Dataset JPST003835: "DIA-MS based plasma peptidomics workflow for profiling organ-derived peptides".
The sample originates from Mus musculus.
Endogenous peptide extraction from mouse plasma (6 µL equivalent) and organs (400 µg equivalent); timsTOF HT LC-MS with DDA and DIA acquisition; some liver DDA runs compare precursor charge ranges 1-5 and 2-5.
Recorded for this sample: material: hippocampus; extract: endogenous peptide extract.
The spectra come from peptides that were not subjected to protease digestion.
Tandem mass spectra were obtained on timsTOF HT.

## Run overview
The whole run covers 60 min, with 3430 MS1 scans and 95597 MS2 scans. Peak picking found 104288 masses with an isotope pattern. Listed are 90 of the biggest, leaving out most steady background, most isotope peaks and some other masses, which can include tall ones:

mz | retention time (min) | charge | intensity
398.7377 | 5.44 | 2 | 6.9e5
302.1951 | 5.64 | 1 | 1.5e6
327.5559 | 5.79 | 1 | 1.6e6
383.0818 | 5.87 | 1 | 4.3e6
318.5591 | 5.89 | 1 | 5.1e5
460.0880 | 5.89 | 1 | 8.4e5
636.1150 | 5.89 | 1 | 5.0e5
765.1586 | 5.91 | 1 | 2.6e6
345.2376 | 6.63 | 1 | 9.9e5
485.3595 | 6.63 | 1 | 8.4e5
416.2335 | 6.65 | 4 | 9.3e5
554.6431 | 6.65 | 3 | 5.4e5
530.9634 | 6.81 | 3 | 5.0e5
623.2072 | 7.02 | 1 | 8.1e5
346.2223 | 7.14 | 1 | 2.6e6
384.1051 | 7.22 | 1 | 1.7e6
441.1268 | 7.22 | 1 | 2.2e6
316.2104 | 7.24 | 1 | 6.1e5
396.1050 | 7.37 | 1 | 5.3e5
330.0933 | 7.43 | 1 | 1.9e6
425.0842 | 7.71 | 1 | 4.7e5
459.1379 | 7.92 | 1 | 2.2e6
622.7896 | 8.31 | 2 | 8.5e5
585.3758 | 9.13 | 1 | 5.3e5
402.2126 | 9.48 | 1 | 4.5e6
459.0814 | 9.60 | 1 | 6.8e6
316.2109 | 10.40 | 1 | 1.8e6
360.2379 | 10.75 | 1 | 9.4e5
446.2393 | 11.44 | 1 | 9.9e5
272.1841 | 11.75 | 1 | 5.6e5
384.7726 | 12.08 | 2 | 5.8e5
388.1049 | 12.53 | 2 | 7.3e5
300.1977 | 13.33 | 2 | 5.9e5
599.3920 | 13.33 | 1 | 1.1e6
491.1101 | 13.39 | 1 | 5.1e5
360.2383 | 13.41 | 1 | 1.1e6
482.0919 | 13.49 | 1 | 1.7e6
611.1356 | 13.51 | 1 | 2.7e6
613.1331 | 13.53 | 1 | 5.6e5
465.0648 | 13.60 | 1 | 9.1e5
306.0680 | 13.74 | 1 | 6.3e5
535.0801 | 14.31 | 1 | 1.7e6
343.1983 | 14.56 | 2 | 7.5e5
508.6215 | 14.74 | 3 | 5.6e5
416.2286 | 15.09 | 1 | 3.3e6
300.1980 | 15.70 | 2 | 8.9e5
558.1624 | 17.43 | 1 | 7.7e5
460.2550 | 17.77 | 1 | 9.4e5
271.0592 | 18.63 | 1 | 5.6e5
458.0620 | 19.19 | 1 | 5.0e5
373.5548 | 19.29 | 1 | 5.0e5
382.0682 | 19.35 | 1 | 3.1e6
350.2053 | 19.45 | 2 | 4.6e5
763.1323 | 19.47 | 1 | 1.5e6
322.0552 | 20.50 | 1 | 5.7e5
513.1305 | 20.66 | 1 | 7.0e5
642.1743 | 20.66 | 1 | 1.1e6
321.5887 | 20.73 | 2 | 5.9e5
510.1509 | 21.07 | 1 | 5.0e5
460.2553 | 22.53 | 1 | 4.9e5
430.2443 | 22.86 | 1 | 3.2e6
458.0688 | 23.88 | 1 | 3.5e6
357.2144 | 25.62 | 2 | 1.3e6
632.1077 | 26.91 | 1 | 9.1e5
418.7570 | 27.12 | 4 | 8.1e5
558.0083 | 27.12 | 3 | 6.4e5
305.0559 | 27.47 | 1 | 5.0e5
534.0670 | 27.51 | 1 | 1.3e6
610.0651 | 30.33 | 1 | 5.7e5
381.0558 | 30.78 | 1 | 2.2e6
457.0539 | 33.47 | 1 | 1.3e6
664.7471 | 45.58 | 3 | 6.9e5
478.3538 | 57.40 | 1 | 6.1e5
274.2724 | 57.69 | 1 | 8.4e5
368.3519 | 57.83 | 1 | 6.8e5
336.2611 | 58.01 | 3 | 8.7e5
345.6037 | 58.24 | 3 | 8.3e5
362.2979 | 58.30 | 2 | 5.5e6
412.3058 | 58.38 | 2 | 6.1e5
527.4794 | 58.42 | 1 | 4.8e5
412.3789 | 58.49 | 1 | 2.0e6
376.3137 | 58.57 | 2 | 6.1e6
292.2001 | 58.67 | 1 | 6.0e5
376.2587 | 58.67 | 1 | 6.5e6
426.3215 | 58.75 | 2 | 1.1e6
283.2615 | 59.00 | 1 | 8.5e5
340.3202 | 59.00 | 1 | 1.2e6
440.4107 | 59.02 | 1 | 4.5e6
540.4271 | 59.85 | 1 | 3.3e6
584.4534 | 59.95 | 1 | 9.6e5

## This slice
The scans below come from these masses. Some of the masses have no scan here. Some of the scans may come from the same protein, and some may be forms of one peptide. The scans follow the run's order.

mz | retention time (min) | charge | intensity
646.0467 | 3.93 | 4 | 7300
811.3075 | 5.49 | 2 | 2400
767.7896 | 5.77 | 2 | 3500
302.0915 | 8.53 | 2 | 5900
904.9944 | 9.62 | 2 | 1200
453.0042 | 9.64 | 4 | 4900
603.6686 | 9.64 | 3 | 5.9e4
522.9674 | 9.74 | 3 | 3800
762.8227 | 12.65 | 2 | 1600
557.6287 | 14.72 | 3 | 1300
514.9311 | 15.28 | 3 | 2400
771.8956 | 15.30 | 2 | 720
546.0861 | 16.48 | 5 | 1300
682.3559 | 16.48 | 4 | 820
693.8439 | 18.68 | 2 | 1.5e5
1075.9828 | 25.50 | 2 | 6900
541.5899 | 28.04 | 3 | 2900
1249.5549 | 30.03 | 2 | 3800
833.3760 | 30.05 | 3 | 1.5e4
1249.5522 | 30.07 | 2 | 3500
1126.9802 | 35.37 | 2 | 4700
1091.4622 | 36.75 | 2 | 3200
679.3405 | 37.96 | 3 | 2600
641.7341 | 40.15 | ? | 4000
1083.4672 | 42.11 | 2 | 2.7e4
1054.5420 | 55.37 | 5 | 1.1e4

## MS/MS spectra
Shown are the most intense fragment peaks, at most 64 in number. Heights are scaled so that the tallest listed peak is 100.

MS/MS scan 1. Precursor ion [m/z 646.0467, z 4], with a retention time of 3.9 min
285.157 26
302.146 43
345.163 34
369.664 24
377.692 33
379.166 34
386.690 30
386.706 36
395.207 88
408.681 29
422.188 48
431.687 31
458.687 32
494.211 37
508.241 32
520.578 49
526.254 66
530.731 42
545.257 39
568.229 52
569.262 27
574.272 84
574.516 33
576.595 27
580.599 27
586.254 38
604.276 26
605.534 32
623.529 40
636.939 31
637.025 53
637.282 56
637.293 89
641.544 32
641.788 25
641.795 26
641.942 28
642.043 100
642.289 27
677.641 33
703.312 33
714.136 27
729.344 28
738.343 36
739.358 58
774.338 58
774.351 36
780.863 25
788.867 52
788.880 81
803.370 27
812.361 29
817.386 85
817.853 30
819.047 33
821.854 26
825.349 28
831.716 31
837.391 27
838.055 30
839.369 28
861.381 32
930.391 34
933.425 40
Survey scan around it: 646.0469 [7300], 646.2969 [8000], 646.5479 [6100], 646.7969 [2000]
Marked peaks: y6^2+ at 395.21; y7^3+ at 302.15; y8^3+ at 345.16; y12^2+ at 738.34; y13^2+ at 788.88; y13^3+ at 526.25; y14^2+ at 817.39; y14^3+ at 545.26; y15^3+ at 574.27; y23^3+ at 837.39; b8 at 774.34; b9 at 861.38; b17^2+ at 839.37; b23^3+ at 812.36; y6-NH3^2+ at 386.69; y8-H2O^2+ at 508.24; y12-H2O^2+ at 729.34; b8-NH3^2+ at 379.17; b9-H2O^2+ at 422.19; b10-H2O at 930.39; b11-H2O^2+ at 494.21; parent-H2O^4+ at 641.54; parent-NH3^4+ at 641.79; parent-H2O^4+ isotope at 641.80
First choice: ASEREGSGSSGTGEQKEDQKEEKQ
Posterior probability: 0.90

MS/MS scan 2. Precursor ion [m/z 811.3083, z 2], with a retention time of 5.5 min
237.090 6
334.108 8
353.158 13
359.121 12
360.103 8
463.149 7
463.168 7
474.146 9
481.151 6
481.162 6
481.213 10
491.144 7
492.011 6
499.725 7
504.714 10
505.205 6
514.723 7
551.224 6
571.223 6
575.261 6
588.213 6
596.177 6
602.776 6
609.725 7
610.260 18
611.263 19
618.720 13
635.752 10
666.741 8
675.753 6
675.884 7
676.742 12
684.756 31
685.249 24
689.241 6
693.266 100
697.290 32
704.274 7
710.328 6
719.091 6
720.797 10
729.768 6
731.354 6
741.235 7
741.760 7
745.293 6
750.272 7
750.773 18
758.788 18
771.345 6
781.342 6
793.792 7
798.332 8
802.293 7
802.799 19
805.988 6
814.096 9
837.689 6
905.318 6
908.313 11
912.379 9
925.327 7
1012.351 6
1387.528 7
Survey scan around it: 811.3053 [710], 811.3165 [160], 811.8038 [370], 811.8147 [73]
Marked peaks: y2 at 237.09; y4 at 481.16; y5 at 596.18; y8 at 925.33; y9 at 1012.35; b3 at 353.16; b4 at 481.21; b5 at 610.26; b6 at 697.29; b7 at 798.33; b8 at 912.38; b10^2+ at 571.22; b11^2+ at 635.75; b12^2+ at 693.27; b13^2+ at 758.79; y3-H2O at 334.11; y4-H2O at 463.15; b9-H2O^2+ at 504.71; b9-NH3^2+ at 505.21; b12-NH3^2+ at 684.76; b13-NH3^2+ at 750.27; parent-H2O^2+ at 802.29; parent-NH3^2+ at 802.80; internal-NDE at 359.12; internal-DED at 360.10; internal-NDED at 474.15; internal-DEDM at 491.14
First choice: SHQQESTNNDEDMS
Posterior probability: 0.99

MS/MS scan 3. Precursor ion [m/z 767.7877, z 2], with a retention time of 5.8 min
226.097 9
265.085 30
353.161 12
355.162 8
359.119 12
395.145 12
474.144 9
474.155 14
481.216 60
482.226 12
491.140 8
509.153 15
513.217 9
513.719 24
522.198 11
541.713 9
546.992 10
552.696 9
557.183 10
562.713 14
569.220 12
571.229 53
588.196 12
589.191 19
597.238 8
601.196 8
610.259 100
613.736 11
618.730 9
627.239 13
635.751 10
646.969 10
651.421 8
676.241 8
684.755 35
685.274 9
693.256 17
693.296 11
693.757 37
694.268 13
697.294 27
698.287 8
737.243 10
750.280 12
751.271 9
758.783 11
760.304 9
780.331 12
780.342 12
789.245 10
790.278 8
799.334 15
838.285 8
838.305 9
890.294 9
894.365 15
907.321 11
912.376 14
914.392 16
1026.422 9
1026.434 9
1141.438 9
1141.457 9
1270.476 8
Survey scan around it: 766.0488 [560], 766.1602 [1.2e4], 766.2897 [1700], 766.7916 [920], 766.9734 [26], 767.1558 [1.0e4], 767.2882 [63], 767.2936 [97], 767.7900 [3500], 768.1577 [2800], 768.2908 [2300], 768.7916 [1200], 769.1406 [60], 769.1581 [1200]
Compared with scan 2, this peptide measures about 87.04 Da lighter. Shared peaks include scan 2's b3, b4, b5, b6, b8, b10^2+, b11^2+ and b12^2+. Shifted by that mass: scan 2's y8 to 838.29 (y7 here).
Marked peaks: y2 at 265.09; y4 at 509.15; y6 at 737.24; y7 at 838.29; b3 at 353.16; b4 at 481.22; b5 at 610.26; b6 at 697.29; b8 at 912.38; b9 at 1026.42; b9^2+ at 513.72; b10 at 1141.46; b10^2+ at 571.23; b11 at 1270.48; b11^2+ at 635.75; b12^2+ at 693.26; y4-H2O at 491.14; y8-H2O at 907.32; b7-H2O at 780.33; b8-H2O at 894.37; b10-NH3^2+ at 562.71; b11-NH3^2+ at 627.24; b12-NH3^2+ at 684.76; parent-H2O^2+ at 758.78; internal-NDE at 359.12; internal-NDED at 474.14
First choice: SHQQESTNNDEDM
Posterior probability: 0.99

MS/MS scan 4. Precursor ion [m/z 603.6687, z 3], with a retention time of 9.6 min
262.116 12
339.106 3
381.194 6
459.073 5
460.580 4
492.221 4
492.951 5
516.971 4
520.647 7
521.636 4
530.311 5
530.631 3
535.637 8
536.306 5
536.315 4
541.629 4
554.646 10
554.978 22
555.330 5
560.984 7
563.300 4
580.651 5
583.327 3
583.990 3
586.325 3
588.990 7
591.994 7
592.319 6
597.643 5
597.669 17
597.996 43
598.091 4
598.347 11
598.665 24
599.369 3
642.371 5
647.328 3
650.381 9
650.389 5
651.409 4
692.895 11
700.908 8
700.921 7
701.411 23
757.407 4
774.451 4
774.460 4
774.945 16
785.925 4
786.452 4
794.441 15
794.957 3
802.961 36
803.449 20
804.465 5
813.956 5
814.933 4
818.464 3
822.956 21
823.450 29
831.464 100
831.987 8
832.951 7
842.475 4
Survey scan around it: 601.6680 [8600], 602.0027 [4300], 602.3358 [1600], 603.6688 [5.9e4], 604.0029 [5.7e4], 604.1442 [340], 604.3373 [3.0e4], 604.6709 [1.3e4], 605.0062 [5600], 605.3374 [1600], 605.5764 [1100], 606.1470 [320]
Marked peaks: y12^2+ at 650.38; y13^2+ at 700.91; y14^2+ at 774.45; y15^2+ at 802.96; y15^3+ at 535.64; y16^2+ at 831.46; y16^3+ at 554.65; b3 at 262.12; b15^2+ at 774.95; y15-NH3^2+ at 794.44; b5-H2O at 492.22; b16-H2O^2+ at 822.96; b16-NH3^2+ at 823.45; parent-H2O^3+ at 597.67; parent-NH3^3+ at 598.00
First choice: FGGFTGARKSARKLANQ
Posterior probability: 0.90

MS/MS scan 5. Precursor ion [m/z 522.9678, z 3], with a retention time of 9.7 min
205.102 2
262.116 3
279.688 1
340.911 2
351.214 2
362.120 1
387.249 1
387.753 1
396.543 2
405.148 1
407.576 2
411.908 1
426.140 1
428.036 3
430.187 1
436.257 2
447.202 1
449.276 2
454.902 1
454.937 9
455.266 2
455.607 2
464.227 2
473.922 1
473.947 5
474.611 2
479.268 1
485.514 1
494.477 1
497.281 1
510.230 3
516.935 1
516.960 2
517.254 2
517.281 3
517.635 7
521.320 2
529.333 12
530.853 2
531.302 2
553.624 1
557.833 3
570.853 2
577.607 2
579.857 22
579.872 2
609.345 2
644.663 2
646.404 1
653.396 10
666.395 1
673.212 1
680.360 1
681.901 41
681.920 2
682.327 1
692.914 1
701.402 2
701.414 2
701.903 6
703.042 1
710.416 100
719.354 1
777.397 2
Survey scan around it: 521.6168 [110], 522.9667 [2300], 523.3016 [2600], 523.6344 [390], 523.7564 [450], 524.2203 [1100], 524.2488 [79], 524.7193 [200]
Compared with scan 4, the neutral mass is about 242.10 Da lighter. The peaks in common include that scan's b3. Moved by the same mass, divided by the ion's charge: scan 4's y12^2+ to 529.33 (y10^2+ here), y13^2+ to 579.86 (y11^2+ here), y14^2+ to 653.40 (y12^2+ here), y15^2+ to 681.90 (y13^2+ here), y15^3+ to 454.94 (y13^3+ here).
Marked peaks: y5^2+ at 279.69; y7^2+ at 387.25; y10^2+ at 529.33; y11^2+ at 579.86; y12^2+ at 653.40; y13^2+ at 681.90; y13^3+ at 454.94; y14^2+ at 710.42; y14^3+ at 473.95; b3 at 262.12; b5 at 510.23; y11-H2O^2+ at 570.85; y14-H2O^2+ at 701.40; y14-NH3^2+ at 701.90; parent-H2O^3+ at 516.96
First choice: FGGFTGARKSARKLA
Posterior probability: 0.99

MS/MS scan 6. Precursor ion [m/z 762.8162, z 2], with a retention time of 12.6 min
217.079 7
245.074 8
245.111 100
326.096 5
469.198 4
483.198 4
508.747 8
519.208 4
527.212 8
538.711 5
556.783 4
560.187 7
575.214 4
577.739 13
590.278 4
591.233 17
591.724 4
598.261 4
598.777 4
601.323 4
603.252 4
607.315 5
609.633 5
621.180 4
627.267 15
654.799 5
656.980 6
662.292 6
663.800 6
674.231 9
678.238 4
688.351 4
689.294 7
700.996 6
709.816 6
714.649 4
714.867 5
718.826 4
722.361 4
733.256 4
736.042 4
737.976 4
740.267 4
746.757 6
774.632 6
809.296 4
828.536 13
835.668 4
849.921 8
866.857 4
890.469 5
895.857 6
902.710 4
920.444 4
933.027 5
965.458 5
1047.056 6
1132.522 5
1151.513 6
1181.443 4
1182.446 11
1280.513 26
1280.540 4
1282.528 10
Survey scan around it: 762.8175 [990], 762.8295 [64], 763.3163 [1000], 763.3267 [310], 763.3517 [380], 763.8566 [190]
Marked peaks: y2 at 245.11; y5 at 601.32; y6 at 688.35; y8 at 965.46; y10 at 1151.51; b2 at 245.07; b5 at 560.19; b6 at 674.23; b10 at 1181.44; b10^2+ at 591.23; b11 at 1280.54; b12^2+ at 689.29; a2 at 217.08
First choice: DEEGENYSKEVPE
Posterior probability: 0.99

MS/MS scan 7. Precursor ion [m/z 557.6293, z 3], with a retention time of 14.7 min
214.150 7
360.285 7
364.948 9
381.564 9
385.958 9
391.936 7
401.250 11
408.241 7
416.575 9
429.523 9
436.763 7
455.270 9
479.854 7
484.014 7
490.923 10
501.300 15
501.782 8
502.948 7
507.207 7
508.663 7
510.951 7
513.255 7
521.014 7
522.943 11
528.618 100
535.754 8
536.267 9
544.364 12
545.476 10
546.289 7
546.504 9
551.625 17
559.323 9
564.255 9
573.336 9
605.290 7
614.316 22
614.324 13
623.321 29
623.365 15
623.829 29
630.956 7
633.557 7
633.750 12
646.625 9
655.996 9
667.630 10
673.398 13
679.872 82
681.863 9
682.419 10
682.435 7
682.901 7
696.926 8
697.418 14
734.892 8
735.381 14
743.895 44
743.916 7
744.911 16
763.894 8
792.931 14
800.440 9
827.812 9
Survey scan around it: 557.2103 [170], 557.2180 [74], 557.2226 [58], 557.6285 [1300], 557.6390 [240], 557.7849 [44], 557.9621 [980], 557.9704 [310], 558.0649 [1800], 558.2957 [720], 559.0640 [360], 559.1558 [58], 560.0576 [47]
Marked peaks: y4 at 544.36; y5 at 673.40; y6^2+ at 401.25; y7^2+ at 436.76; y8^2+ at 501.30; y10^2+ at 623.32; y11^2+ at 679.87; y12^2+ at 743.90; y13^3+ at 528.62; b10^2+ at 564.26; y10-H2O^2+ at 614.32; y12-H2O^2+ at 734.89; y12-NH3^2+ at 735.38; parent-H2O^3+ at 551.63
First choice: SPQLEDEAKELQKR
Posterior probability: 0.99

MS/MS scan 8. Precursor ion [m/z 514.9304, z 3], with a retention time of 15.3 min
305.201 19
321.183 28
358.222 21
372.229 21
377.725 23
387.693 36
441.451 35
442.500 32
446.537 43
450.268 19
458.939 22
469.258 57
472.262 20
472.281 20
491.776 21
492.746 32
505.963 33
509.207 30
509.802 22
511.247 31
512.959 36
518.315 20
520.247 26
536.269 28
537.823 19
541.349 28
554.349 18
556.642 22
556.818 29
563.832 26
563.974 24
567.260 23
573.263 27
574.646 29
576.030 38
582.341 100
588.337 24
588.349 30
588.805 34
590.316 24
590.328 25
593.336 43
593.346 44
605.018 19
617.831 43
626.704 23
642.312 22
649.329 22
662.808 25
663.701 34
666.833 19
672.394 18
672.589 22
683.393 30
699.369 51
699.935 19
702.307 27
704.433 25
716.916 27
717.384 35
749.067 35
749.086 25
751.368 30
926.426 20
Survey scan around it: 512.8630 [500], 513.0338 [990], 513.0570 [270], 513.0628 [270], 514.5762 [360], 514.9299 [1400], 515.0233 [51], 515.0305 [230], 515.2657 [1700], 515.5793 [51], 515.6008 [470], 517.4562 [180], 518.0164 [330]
Marked peaks: y5 at 588.34; y6 at 717.38; b4 at 469.26; b5 at 582.34; b11^2+ at 642.31; y6-H2O at 699.37; a5 at 554.35
First choice: RSPQLEDEAKELQ
Posterior probability: 0.90

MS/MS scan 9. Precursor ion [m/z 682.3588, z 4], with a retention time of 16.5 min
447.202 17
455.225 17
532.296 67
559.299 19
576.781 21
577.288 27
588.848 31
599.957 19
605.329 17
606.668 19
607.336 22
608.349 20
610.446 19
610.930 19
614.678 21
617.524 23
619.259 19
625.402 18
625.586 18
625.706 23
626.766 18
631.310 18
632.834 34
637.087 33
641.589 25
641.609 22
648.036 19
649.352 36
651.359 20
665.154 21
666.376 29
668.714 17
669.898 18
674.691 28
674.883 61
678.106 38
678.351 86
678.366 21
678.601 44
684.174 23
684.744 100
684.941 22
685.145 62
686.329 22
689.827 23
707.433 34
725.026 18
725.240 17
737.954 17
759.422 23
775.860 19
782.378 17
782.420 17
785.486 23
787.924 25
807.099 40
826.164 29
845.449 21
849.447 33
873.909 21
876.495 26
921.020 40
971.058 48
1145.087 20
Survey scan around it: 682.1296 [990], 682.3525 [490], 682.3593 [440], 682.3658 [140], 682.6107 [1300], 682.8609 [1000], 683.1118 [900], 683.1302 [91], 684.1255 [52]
Marked peaks: y7^2+ at 455.23; y9^2+ at 576.78; y11^2+ at 689.83; y13^2+ at 775.86; b9^2+ at 532.30; b10^2+ at 588.85; b12^2+ at 674.88; b14^2+ at 787.92; b15^2+ at 845.45; b16^3+ at 606.67; b17^3+ at 649.35; b20^2+ at 1145.09; b12-NH3^2+ at 666.38; parent-NH3^4+ at 678.11; y9^2+ isotope at 577.29; parent-NH3^4+ isotope at 678.35; parent-NH3^4+ 2nd isotope at 678.60
First choice: [+42.0106]-STGLRYKSKLATPEDKQDIDKQY
Posterior probability: 0.85

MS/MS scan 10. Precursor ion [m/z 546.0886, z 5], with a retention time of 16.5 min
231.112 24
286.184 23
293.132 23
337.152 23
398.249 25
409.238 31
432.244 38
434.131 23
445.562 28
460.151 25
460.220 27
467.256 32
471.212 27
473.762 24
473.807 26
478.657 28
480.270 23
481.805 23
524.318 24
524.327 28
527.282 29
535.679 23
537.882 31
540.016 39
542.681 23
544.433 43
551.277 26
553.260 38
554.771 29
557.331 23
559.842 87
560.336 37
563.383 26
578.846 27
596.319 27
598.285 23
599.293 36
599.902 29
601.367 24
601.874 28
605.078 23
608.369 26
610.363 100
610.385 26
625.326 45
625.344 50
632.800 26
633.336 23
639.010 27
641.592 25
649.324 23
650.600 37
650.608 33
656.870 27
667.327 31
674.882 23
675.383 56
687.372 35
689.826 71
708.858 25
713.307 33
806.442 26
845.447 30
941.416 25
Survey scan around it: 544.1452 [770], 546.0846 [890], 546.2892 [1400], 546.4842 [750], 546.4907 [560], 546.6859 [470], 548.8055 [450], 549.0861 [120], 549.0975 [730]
The same neutral mass as scan 9, at another charge and at about the same time. The peaks in common include that scan's b12^2+, b15^2+ and y11^2+.
Marked peaks: y4 at 553.26; y11^2+ at 689.83; y11^3+ at 460.22; b12^2+ at 674.88; b15^2+ at 845.45; y5-NH3 at 649.32; parent-NH3^5+ at 542.68
First choice: [+42.0106]-STGLRYKSKLATPEDKQDIDKQY
Posterior probability: 0.60

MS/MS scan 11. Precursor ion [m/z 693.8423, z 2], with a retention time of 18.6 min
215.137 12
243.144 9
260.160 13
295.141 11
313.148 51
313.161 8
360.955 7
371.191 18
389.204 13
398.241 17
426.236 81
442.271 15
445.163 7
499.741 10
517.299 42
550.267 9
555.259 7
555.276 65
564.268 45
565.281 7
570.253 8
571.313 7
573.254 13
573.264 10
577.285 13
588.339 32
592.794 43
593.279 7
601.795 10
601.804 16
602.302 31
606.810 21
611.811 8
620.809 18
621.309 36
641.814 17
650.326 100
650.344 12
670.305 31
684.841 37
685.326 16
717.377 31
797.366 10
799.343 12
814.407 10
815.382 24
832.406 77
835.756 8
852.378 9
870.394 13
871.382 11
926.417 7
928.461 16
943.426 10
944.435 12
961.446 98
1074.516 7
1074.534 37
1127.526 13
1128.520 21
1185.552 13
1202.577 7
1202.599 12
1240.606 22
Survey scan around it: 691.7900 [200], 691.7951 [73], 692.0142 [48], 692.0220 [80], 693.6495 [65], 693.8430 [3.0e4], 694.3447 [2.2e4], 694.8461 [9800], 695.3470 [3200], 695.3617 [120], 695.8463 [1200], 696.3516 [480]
Relative to scan 8, this peptide measures about 156.10 Da lighter. Recurring here: scan 8's y5 and y6. Shifted by that mass, divided by the ion's charge: scan 8's b5 to 426.24 (b4 here), b11^2+ to 564.27 (b10^2+ here).
Marked peaks: y2 at 260.16; y3 at 389.20; y4 at 517.30; y5 at 588.34; y6 at 717.38; y7 at 832.41; y8 at 961.45; y9 at 1074.53; y10 at 1202.60; y10^2+ at 601.80; y11^2+ at 650.33; b3 at 313.15; b4 at 426.24; b5 at 555.28; b6 at 670.31; b7 at 799.34; b8 at 870.39; b9^2+ at 499.74; b10 at 1127.53; b10^2+ at 564.27; b11 at 1240.61; b11^2+ at 620.81; y3-H2O at 371.19; y5-NH3 at 571.31; y7-H2O at 814.41; y7-NH3 at 815.38; y8-H2O at 943.43; y8-NH3 at 944.44; y10-NH3 at 1185.55; y10-H2O^2+ at 592.79; y10-NH3^2+ at 593.28; y11-NH3^2+ at 641.81; b3-H2O at 295.14; b8-H2O at 852.38; b10-H2O^2+ at 555.26; b11-H2O^2+ at 611.81; a4 at 398.24; parent-H2O^2+ at 684.84; parent-NH3^2+ at 685.33
First choice: SPQLEDEAKELQ
Posterior probability: 0.99

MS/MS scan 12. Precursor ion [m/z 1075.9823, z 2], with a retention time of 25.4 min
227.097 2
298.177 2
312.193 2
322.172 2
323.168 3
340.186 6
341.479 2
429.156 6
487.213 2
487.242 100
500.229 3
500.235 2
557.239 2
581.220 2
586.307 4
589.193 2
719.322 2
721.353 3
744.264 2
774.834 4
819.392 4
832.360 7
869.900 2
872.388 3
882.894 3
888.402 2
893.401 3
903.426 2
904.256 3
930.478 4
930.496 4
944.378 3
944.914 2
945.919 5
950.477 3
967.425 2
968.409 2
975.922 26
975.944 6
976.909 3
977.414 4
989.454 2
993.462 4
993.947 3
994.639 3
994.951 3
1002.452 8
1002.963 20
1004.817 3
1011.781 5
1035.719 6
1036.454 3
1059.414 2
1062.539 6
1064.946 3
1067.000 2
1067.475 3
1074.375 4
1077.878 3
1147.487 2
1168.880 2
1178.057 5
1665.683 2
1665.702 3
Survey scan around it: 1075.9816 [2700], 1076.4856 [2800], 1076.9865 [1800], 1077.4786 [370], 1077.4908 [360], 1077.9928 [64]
Marked peaks: y4 at 487.24; y5 at 586.31; y8 at 930.48; y17^2+ at 975.92; b3 at 298.18; b5 at 500.24; b9 at 944.38; b17^2+ at 945.92; b18^2+ at 1002.45; y17-NH3^2+ at 967.43; b14-NH3^2+ at 774.83; b16-H2O^2+ at 872.39; b18-H2O^2+ at 993.46; b18-NH3^2+ at 993.95; parent-H2O^2+ at 1067.00; parent-NH3^2+ at 1067.48; internal-PEI at 340.19
First choice: SLPSDEEGENYSKEVPEIE
Posterior probability: 0.99

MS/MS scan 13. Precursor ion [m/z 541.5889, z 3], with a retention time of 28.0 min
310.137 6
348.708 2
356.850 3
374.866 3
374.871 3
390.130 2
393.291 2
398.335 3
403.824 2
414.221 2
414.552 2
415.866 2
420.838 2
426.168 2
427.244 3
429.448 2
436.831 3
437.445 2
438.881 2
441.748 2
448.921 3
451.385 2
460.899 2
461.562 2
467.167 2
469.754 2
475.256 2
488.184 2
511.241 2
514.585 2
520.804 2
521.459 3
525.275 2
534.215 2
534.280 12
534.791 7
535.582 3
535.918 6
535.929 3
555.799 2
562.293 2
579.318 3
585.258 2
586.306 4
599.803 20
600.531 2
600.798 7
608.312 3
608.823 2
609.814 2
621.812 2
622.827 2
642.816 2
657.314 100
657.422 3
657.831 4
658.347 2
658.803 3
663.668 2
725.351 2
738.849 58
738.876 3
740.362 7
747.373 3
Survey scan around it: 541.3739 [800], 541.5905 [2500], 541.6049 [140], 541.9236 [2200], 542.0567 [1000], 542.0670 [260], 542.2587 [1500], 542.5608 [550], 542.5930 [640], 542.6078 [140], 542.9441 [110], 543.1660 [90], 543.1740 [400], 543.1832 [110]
Marked peaks: y2 at 310.14; b8^2+ at 534.28; b9^2+ at 599.80; b10^2+ at 657.31; b11^2+ at 738.85; b8-H2O^2+ at 525.28; parent-H2O^3+ at 535.58; parent-NH3^3+ at 535.92
First choice: RVGRPEWWMDYQ
Posterior probability: 0.90

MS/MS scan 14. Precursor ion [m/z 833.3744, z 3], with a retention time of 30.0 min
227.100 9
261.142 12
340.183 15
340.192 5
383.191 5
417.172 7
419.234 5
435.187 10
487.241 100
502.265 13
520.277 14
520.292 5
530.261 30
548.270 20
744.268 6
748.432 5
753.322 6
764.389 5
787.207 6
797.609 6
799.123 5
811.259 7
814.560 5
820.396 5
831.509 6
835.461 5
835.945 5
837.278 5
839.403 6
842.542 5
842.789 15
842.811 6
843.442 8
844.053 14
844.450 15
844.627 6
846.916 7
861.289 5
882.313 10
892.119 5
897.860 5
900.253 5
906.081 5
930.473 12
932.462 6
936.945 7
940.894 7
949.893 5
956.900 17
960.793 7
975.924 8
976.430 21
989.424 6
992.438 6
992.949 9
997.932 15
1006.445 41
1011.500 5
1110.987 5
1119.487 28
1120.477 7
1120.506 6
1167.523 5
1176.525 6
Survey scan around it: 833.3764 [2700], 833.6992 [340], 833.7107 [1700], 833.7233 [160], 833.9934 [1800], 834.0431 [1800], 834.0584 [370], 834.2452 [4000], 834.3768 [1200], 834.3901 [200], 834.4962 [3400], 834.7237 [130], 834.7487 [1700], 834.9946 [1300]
Relative to scan 12, this peptide measures about 347.15 Da heavier. Recurring here: scan 12's y4, y8 and y17^2+. Moved by the same mass, divided by the ion's charge: scan 12's b17^2+ to 1119.49 (b20^2+ here).
Marked peaks: y2 at 261.14; y4 at 487.24; y7 at 843.44; y8 at 930.47; y17^2+ at 975.92; b4 at 435.19; b5 at 548.27; b9 at 976.43; b17^2+ at 956.90; b18^2+ at 1006.45; b20^2+ at 1119.49; b4-H2O at 417.17; b5-H2O at 530.26; b18-NH3^2+ at 997.93; b20-NH3^2+ at 1110.99; b21-NH3^2+ at 1167.52; a5 at 520.28; internal-PE at 227.10; internal-PEI at 340.18
First choice: FAESLPSDEEGENYSKEVPEIE
Posterior probability: 0.90

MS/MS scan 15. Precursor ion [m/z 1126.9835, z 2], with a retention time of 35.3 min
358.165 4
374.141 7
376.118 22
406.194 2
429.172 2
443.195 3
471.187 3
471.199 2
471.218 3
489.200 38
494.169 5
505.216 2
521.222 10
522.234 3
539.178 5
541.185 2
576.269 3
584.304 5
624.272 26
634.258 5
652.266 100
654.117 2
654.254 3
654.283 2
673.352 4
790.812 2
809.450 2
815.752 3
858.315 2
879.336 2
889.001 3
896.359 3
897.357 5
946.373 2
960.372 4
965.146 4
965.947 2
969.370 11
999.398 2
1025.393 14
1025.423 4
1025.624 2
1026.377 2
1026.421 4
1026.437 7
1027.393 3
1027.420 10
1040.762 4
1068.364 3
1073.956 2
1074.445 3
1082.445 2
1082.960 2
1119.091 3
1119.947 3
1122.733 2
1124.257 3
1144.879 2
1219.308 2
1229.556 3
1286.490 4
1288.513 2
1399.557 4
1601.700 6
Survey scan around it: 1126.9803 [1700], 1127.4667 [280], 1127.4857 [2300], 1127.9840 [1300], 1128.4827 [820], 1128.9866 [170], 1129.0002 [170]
Marked peaks: y7 at 673.35; y15 at 1601.70; b3 at 376.12; b4 at 489.20; b5 at 652.27; b7 at 896.36; b8 at 1025.39; b4-H2O at 471.19; b5-H2O at 634.26; a5 at 624.27; internal-PM[+15.9949]E at 374.14; internal-DELY at 521.22
First choice: MDELYPM[+15.9949]EPEEEANGGEILA
Posterior probability: 0.90

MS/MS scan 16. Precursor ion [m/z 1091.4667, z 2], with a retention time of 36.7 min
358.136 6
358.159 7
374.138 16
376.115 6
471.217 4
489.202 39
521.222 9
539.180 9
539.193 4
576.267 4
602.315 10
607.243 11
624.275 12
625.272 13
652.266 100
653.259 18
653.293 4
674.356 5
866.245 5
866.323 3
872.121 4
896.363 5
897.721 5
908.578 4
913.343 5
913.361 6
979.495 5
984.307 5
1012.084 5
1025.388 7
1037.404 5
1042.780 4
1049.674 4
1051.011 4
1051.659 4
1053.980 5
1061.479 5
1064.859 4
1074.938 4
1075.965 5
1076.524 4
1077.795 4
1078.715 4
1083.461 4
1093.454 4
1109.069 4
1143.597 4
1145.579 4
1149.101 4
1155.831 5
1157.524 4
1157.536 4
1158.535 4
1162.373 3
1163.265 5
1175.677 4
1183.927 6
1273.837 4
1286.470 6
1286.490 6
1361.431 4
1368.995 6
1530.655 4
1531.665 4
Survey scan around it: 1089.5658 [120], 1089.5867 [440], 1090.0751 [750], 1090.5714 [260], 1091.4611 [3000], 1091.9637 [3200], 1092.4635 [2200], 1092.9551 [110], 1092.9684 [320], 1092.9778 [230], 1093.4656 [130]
Against scan 15, this peptide measures about 71.03 Da lighter. Recurring here: that scan's b3, b4, b5, b7 and b8. Moved by the same mass: that scan's y7 to 602.32 (y6 here), y15 to 1530.66 (y14 here).
Marked peaks: y6 at 602.32; y11 at 1157.54; y14 at 1530.66; b3 at 376.12; b4 at 489.20; b5 at 652.27; b7 at 896.36; b8 at 1025.39; internal-NGGE at 358.14; internal-DEL at 358.16; internal-PM[+15.9949]E at 374.14; internal-DELY at 521.22; y11 isotope at 1158.54; y14 isotope at 1531.67
First choice: MDELYPM[+15.9949]EPEEEANGGEIL
Posterior probability: 0.90

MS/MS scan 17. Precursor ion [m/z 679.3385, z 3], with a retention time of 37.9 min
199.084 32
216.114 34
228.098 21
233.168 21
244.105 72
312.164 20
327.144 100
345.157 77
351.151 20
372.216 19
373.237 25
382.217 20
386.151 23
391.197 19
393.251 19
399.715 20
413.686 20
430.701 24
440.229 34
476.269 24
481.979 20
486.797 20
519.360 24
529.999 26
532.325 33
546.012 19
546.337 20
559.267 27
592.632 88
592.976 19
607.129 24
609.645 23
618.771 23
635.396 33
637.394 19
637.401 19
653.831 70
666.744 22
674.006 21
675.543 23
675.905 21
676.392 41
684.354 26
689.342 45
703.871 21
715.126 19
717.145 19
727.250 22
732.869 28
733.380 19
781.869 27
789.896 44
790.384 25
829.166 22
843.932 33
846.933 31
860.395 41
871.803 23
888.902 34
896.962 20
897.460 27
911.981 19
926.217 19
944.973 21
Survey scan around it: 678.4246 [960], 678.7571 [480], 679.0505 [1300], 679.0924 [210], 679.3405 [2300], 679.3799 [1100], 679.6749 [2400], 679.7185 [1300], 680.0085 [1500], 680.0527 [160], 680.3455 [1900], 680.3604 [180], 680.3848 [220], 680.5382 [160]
Marked peaks: y8 at 860.40; y8^2+ at 430.70; y12^2+ at 653.83; y13^2+ at 689.34; y14^2+ at 732.87; y15^2+ at 789.90; y17^2+ at 896.96; b2 at 244.11; b3 at 345.16; b3-H2O at 327.14; b4-H2O at 440.23; a2 at 216.11; y17^2+ isotope at 897.46
First choice: GWTLNSAGYLLGPHAIDNH
Posterior probability: 0.90

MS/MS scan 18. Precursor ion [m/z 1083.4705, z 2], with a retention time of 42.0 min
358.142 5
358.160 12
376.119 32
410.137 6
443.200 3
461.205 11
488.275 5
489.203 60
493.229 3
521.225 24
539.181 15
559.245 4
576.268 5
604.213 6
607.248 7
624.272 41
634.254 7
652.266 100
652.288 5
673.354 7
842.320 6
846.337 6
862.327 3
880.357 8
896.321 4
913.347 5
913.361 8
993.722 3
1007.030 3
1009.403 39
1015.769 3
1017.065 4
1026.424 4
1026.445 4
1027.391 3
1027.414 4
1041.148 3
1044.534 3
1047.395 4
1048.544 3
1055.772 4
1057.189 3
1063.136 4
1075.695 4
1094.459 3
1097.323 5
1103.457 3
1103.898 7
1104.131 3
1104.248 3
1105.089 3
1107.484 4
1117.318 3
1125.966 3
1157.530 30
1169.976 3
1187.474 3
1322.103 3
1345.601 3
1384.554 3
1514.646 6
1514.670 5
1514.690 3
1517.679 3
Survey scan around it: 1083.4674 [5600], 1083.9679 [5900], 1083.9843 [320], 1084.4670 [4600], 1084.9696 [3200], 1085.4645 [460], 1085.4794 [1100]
Against scan 16, this peptide measures about 15.99 Da lighter. Shared peaks include scan 16's b3, b4, b5 and y11. Shifted by that mass: that scan's b7 to 880.36, b8 to 1009.40, y14 to 1514.67.
Marked peaks: y5 at 488.28; y7 at 673.35; y11 at 1157.53; y14 at 1514.67; b3 at 376.12; b4 at 489.20; b5 at 652.27; b7 at 880.36; b8 at 1009.40; b5-H2O at 634.25; a4 at 461.21; a5 at 624.27; internal-PME at 358.14; internal-DEL at 358.16; internal-DELY at 521.23
First choice: MDELYPMEPEEEANGGEIL
Posterior probability: 0.90

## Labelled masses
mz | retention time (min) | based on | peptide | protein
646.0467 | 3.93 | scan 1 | ASEREGSGSSGTGEQKEDQKEEKQ | Hspa9
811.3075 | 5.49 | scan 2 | SHQQESTNNDEDMS | Penk
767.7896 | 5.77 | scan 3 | SHQQESTNNDEDM | Penk
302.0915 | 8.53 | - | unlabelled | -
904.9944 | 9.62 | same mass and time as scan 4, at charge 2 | FGGFTGARKSARKLANQ | Pnoc
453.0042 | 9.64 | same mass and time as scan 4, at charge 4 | FGGFTGARKSARKLANQ | Pnoc
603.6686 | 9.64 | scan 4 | FGGFTGARKSARKLANQ | Pnoc
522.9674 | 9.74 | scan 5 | FGGFTGARKSARKLA | Pnoc
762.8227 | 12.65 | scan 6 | DEEGENYSKEVPE | Penk
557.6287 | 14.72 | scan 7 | SPQLEDEAKELQKR | Penk
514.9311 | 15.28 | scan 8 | RSPQLEDEAKELQ | Penk
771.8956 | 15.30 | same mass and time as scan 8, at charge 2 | RSPQLEDEAKELQ | Penk
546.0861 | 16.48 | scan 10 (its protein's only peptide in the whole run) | [+42.0106]-STGLRYKSKLATPEDKQDIDKQY (uncertain) | Septin5, if the peptide is right (rests on one peptide)
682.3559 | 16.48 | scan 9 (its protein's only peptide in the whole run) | [+42.0106]-STGLRYKSKLATPEDKQDIDKQY | Septin5 (rests on one peptide)
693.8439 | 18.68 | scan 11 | SPQLEDEAKELQ | Penk
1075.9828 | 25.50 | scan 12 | SLPSDEEGENYSKEVPEIE | Penk
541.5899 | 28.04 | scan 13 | RVGRPEWWMDYQ | Penk
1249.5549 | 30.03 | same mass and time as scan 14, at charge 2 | FAESLPSDEEGENYSKEVPEIE | Penk
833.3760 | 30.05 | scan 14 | FAESLPSDEEGENYSKEVPEIE | Penk
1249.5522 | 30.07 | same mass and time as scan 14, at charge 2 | FAESLPSDEEGENYSKEVPEIE | Penk
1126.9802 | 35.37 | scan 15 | MDELYPM[+15.9949]EPEEEANGGEILA | Penk
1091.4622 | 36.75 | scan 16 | MDELYPM[+15.9949]EPEEEANGGEIL | Penk
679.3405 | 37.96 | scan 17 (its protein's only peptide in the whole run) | GWTLNSAGYLLGPHAIDNH | Gal (rests on one peptide)
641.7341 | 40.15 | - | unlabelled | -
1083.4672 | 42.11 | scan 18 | MDELYPMEPEEEANGGEIL | Penk
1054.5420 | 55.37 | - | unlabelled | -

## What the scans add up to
- Scans 2, 3, 6, 7, 8, 11, 12, 13, 14, 15, 16 and 18: 11 peptides of Proenkephalin-A (Penk, P22005). These scans cover residues 114-133, 171-184, 196-210, 217-228 and 238-259 of its 268 residues.
- Scans 4 and 5: 2 peptides of Prepronociceptin (Pnoc, Q64387). These scans cover residues 141-157 of its 187 residues.